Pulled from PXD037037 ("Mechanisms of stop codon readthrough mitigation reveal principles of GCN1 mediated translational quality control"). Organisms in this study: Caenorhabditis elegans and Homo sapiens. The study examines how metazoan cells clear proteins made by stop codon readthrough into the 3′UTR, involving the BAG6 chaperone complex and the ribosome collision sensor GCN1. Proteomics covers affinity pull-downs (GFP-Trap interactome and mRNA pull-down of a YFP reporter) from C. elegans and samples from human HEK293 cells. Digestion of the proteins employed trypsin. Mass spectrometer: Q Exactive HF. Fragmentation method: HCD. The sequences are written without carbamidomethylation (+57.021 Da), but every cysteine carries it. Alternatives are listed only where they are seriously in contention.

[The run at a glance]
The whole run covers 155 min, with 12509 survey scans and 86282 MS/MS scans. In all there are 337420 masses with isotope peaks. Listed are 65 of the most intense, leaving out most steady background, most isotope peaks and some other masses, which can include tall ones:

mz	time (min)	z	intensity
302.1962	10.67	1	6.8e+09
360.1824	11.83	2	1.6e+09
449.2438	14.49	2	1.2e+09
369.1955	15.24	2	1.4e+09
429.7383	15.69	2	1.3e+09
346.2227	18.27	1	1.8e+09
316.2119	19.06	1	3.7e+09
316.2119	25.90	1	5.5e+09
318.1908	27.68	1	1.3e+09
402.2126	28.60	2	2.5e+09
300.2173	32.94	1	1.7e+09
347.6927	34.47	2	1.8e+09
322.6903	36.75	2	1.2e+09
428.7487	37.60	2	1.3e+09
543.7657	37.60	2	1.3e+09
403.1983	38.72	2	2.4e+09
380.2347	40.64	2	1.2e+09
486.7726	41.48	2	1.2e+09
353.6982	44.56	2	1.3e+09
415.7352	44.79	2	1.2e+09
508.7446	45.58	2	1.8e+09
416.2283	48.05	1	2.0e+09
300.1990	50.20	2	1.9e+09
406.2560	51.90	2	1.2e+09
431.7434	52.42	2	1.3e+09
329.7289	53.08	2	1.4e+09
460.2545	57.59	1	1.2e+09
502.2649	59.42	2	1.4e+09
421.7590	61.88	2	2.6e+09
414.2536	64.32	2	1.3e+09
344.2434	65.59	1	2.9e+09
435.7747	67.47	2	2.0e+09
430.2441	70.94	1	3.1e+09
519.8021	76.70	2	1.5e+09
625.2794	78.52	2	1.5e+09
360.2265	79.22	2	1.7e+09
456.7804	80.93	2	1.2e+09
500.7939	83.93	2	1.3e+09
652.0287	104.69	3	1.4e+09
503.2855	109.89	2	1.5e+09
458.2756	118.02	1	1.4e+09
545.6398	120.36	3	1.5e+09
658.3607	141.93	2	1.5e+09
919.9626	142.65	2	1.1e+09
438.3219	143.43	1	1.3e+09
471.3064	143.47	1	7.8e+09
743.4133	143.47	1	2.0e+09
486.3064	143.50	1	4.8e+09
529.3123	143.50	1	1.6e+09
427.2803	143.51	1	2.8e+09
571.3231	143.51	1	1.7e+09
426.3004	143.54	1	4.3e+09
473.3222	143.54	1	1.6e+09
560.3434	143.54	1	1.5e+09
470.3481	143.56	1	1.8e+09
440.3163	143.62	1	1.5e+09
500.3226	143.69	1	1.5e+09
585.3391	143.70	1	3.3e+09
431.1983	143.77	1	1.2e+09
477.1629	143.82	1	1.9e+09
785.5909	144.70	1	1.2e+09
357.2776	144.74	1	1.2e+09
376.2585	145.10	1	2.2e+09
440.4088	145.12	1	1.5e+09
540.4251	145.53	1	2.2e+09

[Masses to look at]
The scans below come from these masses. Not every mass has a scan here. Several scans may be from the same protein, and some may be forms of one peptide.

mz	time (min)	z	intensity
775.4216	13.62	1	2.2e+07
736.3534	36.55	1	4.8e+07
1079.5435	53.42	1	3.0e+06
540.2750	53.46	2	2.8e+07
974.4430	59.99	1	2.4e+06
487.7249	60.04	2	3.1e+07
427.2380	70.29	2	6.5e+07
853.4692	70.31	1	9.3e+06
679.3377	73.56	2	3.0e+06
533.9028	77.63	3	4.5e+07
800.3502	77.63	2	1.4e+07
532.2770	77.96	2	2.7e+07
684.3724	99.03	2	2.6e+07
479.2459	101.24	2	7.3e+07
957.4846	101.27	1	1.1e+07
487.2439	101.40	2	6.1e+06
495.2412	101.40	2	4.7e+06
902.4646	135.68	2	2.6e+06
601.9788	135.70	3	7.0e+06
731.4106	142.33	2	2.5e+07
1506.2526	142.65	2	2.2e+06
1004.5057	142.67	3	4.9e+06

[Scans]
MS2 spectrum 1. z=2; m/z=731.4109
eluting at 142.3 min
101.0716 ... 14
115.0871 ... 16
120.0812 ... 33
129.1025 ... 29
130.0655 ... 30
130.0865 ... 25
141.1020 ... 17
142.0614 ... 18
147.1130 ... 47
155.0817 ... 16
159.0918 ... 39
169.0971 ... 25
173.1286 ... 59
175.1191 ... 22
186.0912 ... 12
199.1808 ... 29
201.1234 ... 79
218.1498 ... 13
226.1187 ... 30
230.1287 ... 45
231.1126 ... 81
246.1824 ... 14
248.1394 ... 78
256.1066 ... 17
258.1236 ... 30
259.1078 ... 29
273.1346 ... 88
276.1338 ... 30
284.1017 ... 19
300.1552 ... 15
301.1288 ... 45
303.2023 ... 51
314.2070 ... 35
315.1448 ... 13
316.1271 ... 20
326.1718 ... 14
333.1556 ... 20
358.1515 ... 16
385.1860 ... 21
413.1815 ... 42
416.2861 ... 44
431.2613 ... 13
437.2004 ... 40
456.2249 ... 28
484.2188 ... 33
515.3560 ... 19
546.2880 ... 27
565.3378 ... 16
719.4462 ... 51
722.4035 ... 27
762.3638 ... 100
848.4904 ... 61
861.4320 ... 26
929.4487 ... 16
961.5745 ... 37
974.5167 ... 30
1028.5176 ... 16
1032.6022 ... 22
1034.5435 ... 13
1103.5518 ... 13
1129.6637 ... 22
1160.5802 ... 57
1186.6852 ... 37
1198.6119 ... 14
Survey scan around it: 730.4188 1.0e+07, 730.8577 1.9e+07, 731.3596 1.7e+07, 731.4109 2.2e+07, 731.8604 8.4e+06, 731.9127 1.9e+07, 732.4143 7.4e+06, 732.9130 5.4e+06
What each peak is: a1 (101.0716), immonium F (120.0812), y1-H2O (129.1025), y1-NH3 (130.0865), PA-CO internal (141.1020), y1 (147.1130), GP internal (155.0817), PA internal (169.0971), GPA internal (226.1187), y2 (246.1824), a2 (248.1394), b2-H2O (258.1236), b2-NH3 (259.1078), b2 (276.1338), LEG internal (300.1552), y3 (303.2023), b3-H2O (315.1448), b3-NH3 (316.1271), b3 (333.1556), b4-NH3 (413.1815), y4 (416.2861), b5-NH3 (484.2188), y5 (515.3560), y11++ (565.3378), y7 (719.4462), prec-H2O++ (722.4035), y8 (848.4904), b9-H2O (929.4487), y9 (961.5745), b10-H2O (1028.5176), y10 (1032.6022), y11 (1129.6637), y12 (1186.6852)
Putative peptide: QFGPALEGFVLGVK 99%
Likely co-fragmented peptide: NWGELVPIDMMR (2+), giving y1 (175.1191), b2 (301.1288), b3 (358.1515), y3 (437.2004), y6 (762.3638), y7 (861.4320), y8 (974.5167), y10 (1160.5802)

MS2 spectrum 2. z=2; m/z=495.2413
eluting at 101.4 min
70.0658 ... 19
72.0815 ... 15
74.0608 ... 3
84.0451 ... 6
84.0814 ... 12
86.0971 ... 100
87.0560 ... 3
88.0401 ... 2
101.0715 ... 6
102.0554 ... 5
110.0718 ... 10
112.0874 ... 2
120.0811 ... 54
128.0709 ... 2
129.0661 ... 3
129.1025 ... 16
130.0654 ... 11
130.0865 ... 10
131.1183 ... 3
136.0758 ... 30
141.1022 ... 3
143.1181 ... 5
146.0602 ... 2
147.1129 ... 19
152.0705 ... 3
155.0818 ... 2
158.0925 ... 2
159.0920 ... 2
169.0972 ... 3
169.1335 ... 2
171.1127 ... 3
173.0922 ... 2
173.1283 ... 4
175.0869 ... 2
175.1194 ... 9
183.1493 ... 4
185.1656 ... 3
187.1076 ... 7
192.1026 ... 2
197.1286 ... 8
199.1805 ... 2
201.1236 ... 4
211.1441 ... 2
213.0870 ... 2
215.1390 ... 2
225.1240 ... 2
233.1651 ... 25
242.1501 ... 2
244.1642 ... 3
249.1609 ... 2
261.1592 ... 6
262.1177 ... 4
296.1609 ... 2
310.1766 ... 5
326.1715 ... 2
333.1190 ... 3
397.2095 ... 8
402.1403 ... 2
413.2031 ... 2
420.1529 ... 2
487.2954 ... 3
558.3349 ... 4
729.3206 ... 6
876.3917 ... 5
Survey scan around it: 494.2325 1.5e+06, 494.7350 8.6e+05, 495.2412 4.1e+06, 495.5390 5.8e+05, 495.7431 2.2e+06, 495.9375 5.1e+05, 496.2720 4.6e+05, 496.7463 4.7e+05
What each peak is: immonium K-NH3 (84.0814), immonium L/I (86.0971), immonium N (87.0560), immonium F (120.0811), y1-H2O (129.1025), y1-NH3 (130.0865), immonium Y (136.0758), y1 (147.1129), immonium W (159.0920), a2 (233.1651), b2 (261.1592), FN internal (262.1177), y2 (310.1766), NW(diox) internal (333.1190), y3 (397.2095), NW(diox)S-H2O internal (402.1403), NW(diox)S internal (420.1529), y5 (729.3206), y6 (876.3917)
Putative peptide: LFNW(diox)SYK 70%

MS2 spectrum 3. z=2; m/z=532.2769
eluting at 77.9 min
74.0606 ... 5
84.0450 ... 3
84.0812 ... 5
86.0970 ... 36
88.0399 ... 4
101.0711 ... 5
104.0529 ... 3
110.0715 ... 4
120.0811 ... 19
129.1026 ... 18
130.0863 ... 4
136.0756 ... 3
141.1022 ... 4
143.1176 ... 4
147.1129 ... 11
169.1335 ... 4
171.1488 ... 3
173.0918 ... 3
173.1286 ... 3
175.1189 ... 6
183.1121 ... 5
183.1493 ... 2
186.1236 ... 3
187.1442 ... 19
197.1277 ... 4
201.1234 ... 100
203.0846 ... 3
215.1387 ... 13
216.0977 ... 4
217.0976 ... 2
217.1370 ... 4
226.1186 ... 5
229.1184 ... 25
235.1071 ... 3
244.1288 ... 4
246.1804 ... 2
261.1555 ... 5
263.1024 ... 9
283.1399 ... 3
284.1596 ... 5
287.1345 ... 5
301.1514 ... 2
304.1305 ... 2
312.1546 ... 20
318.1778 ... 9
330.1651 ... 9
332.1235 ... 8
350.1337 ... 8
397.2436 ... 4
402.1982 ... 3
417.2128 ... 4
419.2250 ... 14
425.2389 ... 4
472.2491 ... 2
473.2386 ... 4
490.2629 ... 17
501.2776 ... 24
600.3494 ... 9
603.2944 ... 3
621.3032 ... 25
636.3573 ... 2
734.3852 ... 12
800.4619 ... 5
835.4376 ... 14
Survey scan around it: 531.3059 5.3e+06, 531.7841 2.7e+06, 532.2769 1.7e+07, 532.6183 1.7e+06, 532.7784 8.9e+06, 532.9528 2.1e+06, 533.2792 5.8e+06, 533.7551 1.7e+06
What each peak is: immonium T (74.0606), immonium K-NH3 (84.0812), immonium L/I (86.0970), a1 (88.0399), immonium M (104.0529), y1-H2O (129.1026), y1-NH3 (130.0863), y1 (147.1129), AT internal (173.0918), LT-CO internal (187.1442), LT-H2O internal (197.1277), a2 (201.1234), MA internal (203.0846), LT internal (215.1387), b2 (229.1184), y2-NH3 (244.1288), y2 (261.1555), y3-NH3 (301.1514), MAT internal (304.1305), b3-H2O (312.1546), y3 (318.1778), b3 (330.1651), y4-NH3 (402.1982), y4 (419.2250), b4-H2O (425.2389), y5-H2O (472.2491), y5-NH3 (473.2386), y5 (490.2629), y6-H2O (603.2944), y6 (621.3032), y7 (734.3852), y8 (835.4376)
Putative peptide: DLTLMATGNK 99%

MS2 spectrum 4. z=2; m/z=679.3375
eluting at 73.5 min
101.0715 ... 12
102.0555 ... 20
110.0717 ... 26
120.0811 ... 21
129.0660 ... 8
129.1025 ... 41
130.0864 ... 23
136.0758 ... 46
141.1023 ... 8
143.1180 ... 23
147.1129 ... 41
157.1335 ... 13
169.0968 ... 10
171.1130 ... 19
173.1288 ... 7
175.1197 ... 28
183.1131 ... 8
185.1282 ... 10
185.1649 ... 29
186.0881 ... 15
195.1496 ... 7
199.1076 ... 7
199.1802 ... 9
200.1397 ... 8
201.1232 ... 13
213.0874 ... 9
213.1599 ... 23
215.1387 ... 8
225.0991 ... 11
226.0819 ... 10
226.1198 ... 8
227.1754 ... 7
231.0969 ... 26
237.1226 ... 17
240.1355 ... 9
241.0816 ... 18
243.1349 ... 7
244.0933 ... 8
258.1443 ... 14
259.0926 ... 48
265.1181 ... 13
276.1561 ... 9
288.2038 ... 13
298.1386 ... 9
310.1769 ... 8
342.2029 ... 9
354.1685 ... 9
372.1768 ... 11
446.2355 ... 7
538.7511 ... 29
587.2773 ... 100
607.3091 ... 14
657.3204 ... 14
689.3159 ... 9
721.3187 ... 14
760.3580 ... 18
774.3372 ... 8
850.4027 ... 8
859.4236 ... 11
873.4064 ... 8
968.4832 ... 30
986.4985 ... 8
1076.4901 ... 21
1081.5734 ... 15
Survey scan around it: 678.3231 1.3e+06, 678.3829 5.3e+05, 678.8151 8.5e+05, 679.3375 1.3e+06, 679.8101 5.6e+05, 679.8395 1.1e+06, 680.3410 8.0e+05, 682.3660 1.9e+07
What each peak is: immonium E (102.0555), y1-H2O (129.1025), y1-NH3 (130.0864), y1 (147.1129), a2 (157.1335), b2 (185.1282), y2-H2O (258.1443), y2 (276.1561), y9++ (538.7511), y10++ (587.2773), y7 (850.4027), y9 (1076.4901)
Putative peptide: LAPPENVETMEK 90%

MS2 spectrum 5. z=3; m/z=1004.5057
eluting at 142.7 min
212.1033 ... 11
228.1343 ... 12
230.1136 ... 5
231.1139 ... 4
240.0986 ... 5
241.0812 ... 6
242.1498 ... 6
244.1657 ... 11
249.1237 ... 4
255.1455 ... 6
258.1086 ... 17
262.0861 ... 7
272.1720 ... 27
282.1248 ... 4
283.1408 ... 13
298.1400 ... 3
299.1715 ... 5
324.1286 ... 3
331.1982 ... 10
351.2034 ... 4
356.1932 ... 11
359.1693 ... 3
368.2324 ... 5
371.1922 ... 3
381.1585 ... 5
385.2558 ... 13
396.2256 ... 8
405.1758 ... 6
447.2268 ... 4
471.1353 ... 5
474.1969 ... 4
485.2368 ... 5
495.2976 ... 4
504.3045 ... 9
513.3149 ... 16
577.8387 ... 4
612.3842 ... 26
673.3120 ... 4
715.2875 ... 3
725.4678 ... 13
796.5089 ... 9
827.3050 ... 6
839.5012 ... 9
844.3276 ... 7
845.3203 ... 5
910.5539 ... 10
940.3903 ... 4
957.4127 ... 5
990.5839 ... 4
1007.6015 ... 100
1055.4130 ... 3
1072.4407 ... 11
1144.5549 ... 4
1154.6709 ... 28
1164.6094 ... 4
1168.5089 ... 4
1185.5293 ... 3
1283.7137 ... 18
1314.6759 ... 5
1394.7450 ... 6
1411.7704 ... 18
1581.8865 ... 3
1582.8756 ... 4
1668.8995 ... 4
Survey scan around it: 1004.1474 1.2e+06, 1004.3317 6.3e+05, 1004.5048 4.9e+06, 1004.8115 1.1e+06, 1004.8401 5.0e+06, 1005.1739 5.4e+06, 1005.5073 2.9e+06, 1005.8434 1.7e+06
What each peak is: PN internal (212.1033), b2 (228.1343), QE-CO internal (230.1136), QE-H2O internal (240.0986), LQ internal (242.1498), y2-NH3 (255.1455), QE internal (258.1086), y2 (272.1720), PNA internal (283.1408), GIQ internal (299.1715), b3 (356.1932), FPN internal (359.1693), y3-NH3 (368.2324), LQE internal (371.1922), y3 (385.2558), PNAI internal (396.2256), QEF internal (405.1758), b4 (485.2368), y9++ (504.3045), y4 (513.3149), y10++ (577.8387), y5 (612.3842), b6 (715.2875), y6 (725.4678), y7 (796.5089), b7-NH3 (827.3050), b7 (844.3276), y8 (910.5539), b8-NH3 (940.3903), b8 (957.4127), y9 (1007.6015), b9-NH3 (1055.4130), b9 (1072.4407), y10 (1154.6709), b10-NH3 (1168.5089), b10 (1185.5293), y11 (1283.7137), y12-NH3 (1394.7450), y12 (1411.7704), y14 (1581.8865), y15 (1668.8995)
Putative peptide: NLQEDDELDLSASGIQEFPNAIVQLPR 99%

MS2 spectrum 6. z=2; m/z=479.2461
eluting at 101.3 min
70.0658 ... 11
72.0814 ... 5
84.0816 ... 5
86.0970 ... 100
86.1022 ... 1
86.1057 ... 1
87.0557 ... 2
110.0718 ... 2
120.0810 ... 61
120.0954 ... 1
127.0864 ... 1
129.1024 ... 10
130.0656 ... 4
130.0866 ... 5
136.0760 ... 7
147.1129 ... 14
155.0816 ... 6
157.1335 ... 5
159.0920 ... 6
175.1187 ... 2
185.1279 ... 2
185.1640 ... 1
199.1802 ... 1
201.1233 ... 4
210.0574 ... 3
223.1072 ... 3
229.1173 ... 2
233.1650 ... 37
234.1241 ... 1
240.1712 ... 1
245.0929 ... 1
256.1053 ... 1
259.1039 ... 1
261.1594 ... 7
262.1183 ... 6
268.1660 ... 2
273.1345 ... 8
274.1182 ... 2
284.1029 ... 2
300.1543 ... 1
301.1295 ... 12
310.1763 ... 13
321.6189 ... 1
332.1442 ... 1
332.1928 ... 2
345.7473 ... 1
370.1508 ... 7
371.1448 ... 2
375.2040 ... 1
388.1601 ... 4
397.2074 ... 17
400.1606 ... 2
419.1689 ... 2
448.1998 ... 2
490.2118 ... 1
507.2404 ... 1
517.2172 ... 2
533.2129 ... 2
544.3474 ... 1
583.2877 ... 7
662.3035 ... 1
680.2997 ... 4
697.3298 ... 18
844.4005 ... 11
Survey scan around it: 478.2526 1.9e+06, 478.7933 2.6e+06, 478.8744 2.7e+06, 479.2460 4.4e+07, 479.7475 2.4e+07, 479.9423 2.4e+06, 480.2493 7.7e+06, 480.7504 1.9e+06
What each peak is: immonium K-NH3 (84.0816), immonium L/I (86.0970), immonium N (87.0557), immonium F (120.0810), y1-H2O (129.1024), y1-NH3 (130.0866), immonium Y (136.0760), y1 (147.1129), immonium W (159.0920), a2 (233.1650), FN-CO internal (234.1241), b2 (261.1594), FN internal (262.1183), NW-CO internal (273.1345), WS internal (274.1182), NW internal (301.1295), y2 (310.1763), NWS-H2O internal (370.1508), b3 (375.2040), NWS internal (388.1601), y3 (397.2074), FNW internal (448.1998), y4 (583.2877), y5-NH3 (680.2997), y5 (697.3298), y6 (844.4005)
Putative peptide: LFNWSYK 99%

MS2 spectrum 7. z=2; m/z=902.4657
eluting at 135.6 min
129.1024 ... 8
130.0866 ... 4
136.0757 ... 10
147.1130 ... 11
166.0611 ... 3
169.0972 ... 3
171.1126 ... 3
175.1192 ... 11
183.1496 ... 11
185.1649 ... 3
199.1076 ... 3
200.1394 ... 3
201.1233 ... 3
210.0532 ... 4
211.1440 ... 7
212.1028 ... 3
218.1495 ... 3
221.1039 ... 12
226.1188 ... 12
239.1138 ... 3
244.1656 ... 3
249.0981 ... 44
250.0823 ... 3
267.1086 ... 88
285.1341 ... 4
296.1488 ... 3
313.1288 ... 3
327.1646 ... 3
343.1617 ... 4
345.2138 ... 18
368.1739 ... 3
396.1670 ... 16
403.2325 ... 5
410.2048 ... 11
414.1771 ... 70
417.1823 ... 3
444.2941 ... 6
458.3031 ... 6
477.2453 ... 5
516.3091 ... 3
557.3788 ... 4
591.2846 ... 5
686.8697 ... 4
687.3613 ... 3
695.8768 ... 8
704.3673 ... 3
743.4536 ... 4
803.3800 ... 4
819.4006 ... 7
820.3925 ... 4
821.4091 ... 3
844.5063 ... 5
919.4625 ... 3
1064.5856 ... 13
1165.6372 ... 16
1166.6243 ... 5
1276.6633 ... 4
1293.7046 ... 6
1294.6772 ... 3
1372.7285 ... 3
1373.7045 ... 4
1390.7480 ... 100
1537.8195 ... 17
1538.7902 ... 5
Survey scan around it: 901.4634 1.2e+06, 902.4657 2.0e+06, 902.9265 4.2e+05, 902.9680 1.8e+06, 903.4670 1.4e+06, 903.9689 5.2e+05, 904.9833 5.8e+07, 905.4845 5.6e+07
What each peak is: immonium Y (136.0757), IG internal (171.1126), y1 (175.1192), PQ internal (226.1188), a2 (239.1138), b2-H2O (249.0981), b2 (267.1086), HF internal (285.1341), PQT internal (327.1646), b3-H2O (396.1670), b3 (414.1771), y4 (444.2941), y5 (557.3788), y12-H2O++ (686.8697), y12-NH3++ (687.3613), y12++ (695.8768), y6 (743.4536), y7 (844.5063), y9 (1064.5856), y10 (1165.6372), y11-NH3 (1276.6633), y11 (1293.7046), y12-H2O (1372.7285), y12 (1390.7480), y13 (1537.8195)
Putative peptide: EHFPQTGYTWIGLVR 99%

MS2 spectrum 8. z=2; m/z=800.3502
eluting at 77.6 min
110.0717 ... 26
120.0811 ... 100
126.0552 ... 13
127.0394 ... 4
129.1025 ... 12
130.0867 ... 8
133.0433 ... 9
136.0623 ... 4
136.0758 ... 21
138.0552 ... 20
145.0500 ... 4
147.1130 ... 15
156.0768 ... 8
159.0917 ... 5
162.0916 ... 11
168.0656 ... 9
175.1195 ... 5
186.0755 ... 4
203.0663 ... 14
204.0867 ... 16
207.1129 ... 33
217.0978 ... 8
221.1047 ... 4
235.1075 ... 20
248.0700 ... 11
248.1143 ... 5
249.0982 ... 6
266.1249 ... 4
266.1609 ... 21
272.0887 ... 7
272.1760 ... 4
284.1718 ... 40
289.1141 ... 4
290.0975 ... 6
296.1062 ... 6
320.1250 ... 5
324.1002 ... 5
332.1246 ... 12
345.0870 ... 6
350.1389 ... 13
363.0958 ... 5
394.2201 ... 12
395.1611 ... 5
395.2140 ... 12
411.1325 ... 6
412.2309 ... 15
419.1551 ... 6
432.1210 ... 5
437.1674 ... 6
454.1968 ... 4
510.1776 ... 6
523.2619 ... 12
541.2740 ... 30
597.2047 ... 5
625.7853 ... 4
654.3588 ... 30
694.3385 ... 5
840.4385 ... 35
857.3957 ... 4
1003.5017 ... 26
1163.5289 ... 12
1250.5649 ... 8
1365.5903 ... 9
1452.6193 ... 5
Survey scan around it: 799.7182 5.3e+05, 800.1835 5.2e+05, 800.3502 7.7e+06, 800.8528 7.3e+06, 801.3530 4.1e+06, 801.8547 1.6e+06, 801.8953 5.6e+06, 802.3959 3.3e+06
What each peak is: immonium H (110.0717), immonium F (120.0811), y1-H2O (129.1025), y1-NH3 (130.0867), immonium C(cam) (133.0433), immonium Y (136.0758), y1 (147.1130), immonium W (159.0917), SD internal (203.0663), a2 (207.1129), b2-H2O (217.0978), b2 (235.1075), SC internal (248.0700), QH internal (266.1249), y2-H2O (266.1609), SDS-H2O internal (272.0887), y2 (284.1718), SDS internal (290.0975), CY-CO internal (296.1062), CY internal (324.1002), b3-H2O (332.1246), DSC-H2O internal (345.0870), b3 (350.1389), DSC internal (363.0958), y3-H2O (394.2201), SCY internal (411.1325), y3 (412.2309), b4-H2O (419.1551), b4 (437.1674), CYW internal (510.1776), y4-H2O (523.2619), y4 (541.2740), y9++ (625.7853), y5 (654.3588), y6 (840.4385), y7 (1003.5017), y8 (1163.5289), y9 (1250.5649), y10 (1365.5903), y11 (1452.6193)
Putative peptide: FSDSCYWIEQHK 99%

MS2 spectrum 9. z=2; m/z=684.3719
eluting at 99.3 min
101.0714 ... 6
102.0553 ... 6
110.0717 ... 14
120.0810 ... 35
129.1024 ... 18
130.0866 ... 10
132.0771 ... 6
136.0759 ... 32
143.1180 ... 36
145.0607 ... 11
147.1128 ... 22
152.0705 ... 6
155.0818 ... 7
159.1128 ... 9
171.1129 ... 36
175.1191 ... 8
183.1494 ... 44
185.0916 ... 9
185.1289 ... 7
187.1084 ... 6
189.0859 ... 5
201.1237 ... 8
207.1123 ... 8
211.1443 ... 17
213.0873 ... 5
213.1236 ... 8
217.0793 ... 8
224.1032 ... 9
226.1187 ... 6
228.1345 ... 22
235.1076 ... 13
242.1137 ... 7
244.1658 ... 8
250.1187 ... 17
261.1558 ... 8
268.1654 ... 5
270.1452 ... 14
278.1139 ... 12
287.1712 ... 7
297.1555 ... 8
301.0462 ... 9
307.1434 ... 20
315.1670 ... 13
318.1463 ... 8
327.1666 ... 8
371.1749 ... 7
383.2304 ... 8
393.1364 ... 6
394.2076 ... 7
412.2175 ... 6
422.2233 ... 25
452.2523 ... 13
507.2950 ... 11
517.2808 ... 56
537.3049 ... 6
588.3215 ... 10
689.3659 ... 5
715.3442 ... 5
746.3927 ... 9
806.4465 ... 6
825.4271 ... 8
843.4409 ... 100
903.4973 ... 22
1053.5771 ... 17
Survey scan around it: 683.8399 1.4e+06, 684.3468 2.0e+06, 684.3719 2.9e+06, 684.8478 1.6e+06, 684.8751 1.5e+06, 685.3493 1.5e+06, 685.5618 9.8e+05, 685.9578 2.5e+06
What each peak is: y1-H2O (129.1024), y1-NH3 (130.0866), a2 (143.1180), GS internal (145.0607), y1 (147.1128), PG internal (155.0818), b2 (171.1129), PI-CO internal (183.1494), SP internal (185.0916), PI internal (211.1443), GSP-H2O internal (224.1032), b3 (228.1345), GSP internal (242.1137), IPG internal (268.1654), TAP internal (270.1452), a4 (287.1712), b4-H2O (297.1555), y2 (307.1434), b4 (315.1670), PGTA internal (327.1666), PLC internal (371.1749), TAPL internal (383.2304), b5-H2O (394.2076), b5 (412.2175), y8++ (422.2233), b6-H2O (507.2950), y4 (517.2808), PIPGTA internal (537.3049), y5 (588.3215), y6 (689.3659), y7 (746.3927), y8-H2O (825.4271), y8 (843.4409), y10 (1053.5771)
Putative peptide: GLGSPIPGTAPLCK 99%

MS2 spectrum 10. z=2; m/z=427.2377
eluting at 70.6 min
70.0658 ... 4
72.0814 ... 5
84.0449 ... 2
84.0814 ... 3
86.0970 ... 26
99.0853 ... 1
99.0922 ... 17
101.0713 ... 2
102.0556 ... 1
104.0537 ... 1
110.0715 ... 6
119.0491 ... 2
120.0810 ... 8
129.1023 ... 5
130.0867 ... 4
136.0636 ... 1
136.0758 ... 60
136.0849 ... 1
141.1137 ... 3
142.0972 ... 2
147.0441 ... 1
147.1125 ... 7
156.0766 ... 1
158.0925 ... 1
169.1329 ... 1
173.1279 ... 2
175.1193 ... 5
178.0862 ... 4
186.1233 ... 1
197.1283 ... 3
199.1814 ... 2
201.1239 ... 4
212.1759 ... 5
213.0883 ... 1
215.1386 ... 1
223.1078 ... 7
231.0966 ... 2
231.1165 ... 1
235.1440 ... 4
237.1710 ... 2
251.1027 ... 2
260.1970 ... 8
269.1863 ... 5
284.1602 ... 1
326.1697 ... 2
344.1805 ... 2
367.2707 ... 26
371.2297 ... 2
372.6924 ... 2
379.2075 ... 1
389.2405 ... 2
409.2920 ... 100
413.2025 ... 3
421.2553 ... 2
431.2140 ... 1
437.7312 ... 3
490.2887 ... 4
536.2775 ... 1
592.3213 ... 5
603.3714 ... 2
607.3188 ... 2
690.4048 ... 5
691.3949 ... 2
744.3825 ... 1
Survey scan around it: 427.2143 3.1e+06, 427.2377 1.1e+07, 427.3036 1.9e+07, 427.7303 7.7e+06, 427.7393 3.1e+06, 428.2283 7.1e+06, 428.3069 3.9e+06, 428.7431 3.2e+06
What each peak is: immonium E-H2O (84.0449), immonium K-NH3 (84.0814), immonium L/I (86.0970), immonium E (102.0556), y1-H2O (129.1023), y1-NH3 (130.0867), immonium Y (136.0758), y1 (147.1125), a2 (223.1078), b2 (251.1027), y2 (260.1970), LTE-H2O internal (326.1697), LTE internal (344.1805), y3-H2O (371.2297), y3 (389.2405), SLTE internal (431.2140), y4 (490.2887), y5 (603.3714), y6 (690.4048)
Putative peptide: YSLTELK 99%

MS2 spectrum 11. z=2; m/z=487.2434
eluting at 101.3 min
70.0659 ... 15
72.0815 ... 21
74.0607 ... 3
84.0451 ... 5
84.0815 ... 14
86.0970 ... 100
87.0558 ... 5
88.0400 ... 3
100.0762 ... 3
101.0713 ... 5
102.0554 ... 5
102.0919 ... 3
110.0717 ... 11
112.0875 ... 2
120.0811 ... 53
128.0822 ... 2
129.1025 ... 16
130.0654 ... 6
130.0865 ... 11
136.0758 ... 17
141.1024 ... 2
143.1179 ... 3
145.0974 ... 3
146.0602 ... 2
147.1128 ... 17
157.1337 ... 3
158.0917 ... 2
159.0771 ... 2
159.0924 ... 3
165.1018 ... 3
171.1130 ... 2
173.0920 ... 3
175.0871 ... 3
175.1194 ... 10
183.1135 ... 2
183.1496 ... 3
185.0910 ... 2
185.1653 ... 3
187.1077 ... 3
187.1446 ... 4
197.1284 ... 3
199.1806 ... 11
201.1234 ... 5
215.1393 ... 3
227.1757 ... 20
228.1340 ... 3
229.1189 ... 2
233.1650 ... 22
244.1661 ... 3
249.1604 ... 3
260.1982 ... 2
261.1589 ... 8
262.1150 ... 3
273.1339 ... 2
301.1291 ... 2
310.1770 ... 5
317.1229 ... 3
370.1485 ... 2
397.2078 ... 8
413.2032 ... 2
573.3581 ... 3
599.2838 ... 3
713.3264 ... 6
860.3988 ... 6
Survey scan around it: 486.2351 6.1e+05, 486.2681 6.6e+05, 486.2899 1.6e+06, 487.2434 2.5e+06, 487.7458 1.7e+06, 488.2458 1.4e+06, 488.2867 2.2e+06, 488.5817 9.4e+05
Relative to scan 6, the neutral mass is about 15.99 Da heavier. Recurring here: scan 6's b2, y1, y2 and y3. Moved by the same mass: that scan's y4 to 599.2838, y5 to 713.3264, y6 to 860.3988.
What each peak is: immonium K-NH3 (84.0815), immonium L/I (86.0970), immonium N (87.0558), immonium F (120.0811), y1-H2O (129.1025), y1-NH3 (130.0865), immonium Y (136.0758), y1 (147.1128), immonium W (159.0924), a2 (233.1650), b2 (261.1589), y2 (310.1770), NW(ox) internal (317.1229), y3 (397.2078), y4 (599.2838), y5 (713.3264), y6 (860.3988)
Putative peptide: LFNW(ox)SYK 75%

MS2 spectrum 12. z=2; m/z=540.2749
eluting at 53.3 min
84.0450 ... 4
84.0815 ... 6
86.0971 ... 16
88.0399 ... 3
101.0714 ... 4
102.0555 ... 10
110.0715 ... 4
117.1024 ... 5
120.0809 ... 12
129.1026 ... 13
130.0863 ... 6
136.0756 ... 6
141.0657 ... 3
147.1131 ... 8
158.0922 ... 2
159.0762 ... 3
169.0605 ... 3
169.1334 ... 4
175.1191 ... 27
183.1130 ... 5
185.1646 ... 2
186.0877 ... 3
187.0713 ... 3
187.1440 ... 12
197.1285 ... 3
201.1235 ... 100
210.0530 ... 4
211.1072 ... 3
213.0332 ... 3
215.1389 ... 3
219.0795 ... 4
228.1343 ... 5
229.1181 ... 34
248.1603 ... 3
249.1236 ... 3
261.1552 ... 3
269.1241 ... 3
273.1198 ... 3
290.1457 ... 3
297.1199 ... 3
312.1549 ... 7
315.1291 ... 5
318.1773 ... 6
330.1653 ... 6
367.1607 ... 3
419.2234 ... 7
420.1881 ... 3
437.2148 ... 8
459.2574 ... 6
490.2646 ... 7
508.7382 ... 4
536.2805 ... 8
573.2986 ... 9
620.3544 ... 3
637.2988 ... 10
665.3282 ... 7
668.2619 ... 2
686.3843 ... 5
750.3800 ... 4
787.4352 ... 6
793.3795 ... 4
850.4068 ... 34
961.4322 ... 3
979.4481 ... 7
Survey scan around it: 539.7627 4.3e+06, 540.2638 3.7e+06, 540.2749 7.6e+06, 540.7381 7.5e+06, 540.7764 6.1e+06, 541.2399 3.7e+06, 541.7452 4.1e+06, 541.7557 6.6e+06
Relative to scan 3, this peptide measures about 16.00 Da heavier. Shared peaks include scan 3's b2, b3, y1, y2, y3, y4 and y5. Shifted by that mass: scan 3's y6 to 637.2988, y7 to 750.3800.
What each peak is: immonium K-NH3 (84.0815), immonium L/I (86.0971), a1 (88.0399), y1-H2O (129.1026), y1-NH3 (130.0863), TG-H2O internal (141.0657), y1 (147.1131), TG internal (159.0762), LT-CO internal (187.1440), LT-H2O internal (197.1285), a2 (201.1235), b2-H2O (211.1072), LT internal (215.1389), M(ox)A internal (219.0795), b2 (229.1181), y2 (261.1552), TGN internal (273.1198), b3-H2O (312.1549), y3 (318.1773), b3 (330.1653), y4 (419.2234), y5 (490.2646), y6-CH4SO (573.2986), y6 (637.2988), y7-CH4SO (686.3843), y7 (750.3800), y8-CH4SO (787.4352)
Putative peptide: DLTLM(ox)ATGNK 99%

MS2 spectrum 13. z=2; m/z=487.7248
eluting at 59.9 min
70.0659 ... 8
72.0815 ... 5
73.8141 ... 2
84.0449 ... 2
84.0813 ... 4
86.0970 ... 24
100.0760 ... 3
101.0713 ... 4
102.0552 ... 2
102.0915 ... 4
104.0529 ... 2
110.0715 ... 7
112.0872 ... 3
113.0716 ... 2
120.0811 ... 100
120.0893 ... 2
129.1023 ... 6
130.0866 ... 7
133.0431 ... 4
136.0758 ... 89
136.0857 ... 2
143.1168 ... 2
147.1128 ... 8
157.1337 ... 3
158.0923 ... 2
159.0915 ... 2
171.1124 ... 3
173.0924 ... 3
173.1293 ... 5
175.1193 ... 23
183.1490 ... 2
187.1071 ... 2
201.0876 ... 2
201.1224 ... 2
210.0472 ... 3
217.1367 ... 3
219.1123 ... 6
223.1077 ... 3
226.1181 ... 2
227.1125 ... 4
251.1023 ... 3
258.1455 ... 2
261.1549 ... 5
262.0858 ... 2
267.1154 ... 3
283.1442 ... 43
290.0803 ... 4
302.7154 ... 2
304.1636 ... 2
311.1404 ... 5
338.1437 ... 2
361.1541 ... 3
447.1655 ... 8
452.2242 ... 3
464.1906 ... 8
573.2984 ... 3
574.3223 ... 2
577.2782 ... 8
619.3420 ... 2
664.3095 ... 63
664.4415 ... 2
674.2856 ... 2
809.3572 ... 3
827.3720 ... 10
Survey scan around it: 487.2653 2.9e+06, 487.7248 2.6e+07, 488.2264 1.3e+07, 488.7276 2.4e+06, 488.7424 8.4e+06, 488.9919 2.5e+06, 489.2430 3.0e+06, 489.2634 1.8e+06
What each peak is: immonium E-H2O (84.0449), immonium L/I (86.0970), immonium E (102.0552), immonium R-NH3 (112.0872), immonium F (120.0811), immonium C(cam) (133.0431), immonium Y (136.0758), y1-NH3 (158.0923), SI-CO internal (173.1293), y1 (175.1193), SI internal (201.1224), YS-CO internal (223.1077), YS internal (251.1023), CE-CO internal (262.0858), a2 (283.1442), CE internal (290.0803), y2 (304.1636), b2 (311.1404), SIC internal (361.1541), y3-NH3 (447.1655), y3 (464.1906), y4 (577.2782), y5 (664.3095), y6-H2O (809.3572), y6 (827.3720)
Putative peptide: FYSICER 99%

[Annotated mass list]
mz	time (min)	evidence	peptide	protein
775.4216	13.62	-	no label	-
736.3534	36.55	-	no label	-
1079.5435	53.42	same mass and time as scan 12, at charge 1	DLTLM(ox)ATGNK	Disease resistance R13L4/SHOC-2-like LRR domain-containing protein (Q95ZS5)
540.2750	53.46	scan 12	DLTLM(ox)ATGNK	Disease resistance R13L4/SHOC-2-like LRR domain-containing protein (Q95ZS5)
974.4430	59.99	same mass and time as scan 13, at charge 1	FYSICER	clec-266
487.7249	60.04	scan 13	FYSICER	clec-266
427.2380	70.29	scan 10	YSLTELK	Disease resistance R13L4/SHOC-2-like LRR domain-containing protein (Q95ZS5)
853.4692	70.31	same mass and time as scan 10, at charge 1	YSLTELK	Disease resistance R13L4/SHOC-2-like LRR domain-containing protein (Q95ZS5)
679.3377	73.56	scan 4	LAPPENVETMEK	Amino acid transporter transmembrane domain-containing protein (Q8WTK1)
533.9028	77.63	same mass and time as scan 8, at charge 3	FSDSCYWIEQHK	clec-266
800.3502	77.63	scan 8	FSDSCYWIEQHK	clec-266
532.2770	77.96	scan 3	DLTLMATGNK	Disease resistance R13L4/SHOC-2-like LRR domain-containing protein (Q95ZS5)
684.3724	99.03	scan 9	GLGSPIPGTAPLCK	Disease resistance R13L4/SHOC-2-like LRR domain-containing protein (Q95ZS5)
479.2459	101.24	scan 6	LFNWSYK	clec-266
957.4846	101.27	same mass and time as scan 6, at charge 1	LFNWSYK	clec-266
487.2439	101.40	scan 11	LFNW(ox)SYK (uncertain)	clec-266, if the peptide is right
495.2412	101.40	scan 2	LFNW(diox)SYK (uncertain)	clec-266, if the peptide is right
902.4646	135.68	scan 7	EHFPQTGYTWIGLVR	clec-266
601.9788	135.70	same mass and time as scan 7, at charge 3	EHFPQTGYTWIGLVR	clec-266
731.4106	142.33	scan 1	QFGPALEGFVLGVK	Disease resistance R13L4/SHOC-2-like LRR domain-containing protein (Q95ZS5)
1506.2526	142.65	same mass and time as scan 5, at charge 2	NLQEDDELDLSASGIQEFPNAIVQLPR	Disease resistance R13L4/SHOC-2-like LRR domain-containing protein (Q95ZS5)
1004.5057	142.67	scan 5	NLQEDDELDLSASGIQEFPNAIVQLPR	Disease resistance R13L4/SHOC-2-like LRR domain-containing protein (Q95ZS5)

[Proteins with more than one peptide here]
- Scans 1, 3, 5, 9, 10 and 12: 5 peptides of Disease resistance R13L4/SHOC-2-like LRR domain-containing protein (CELE_F56A8.3, Q95ZS5). These scans cover residues 6-39, 272-295 and 386-399 of its 444 residues.
- Scans 6, 7, 8 and 13: 4 peptides of C-type lectin domain-containing protein (clec-266, H2KZ07). These scans cover residues 62-68, 101-112, 143-157 and 226-232 of its 248 residues. Scans 2 and 11 may belong here too.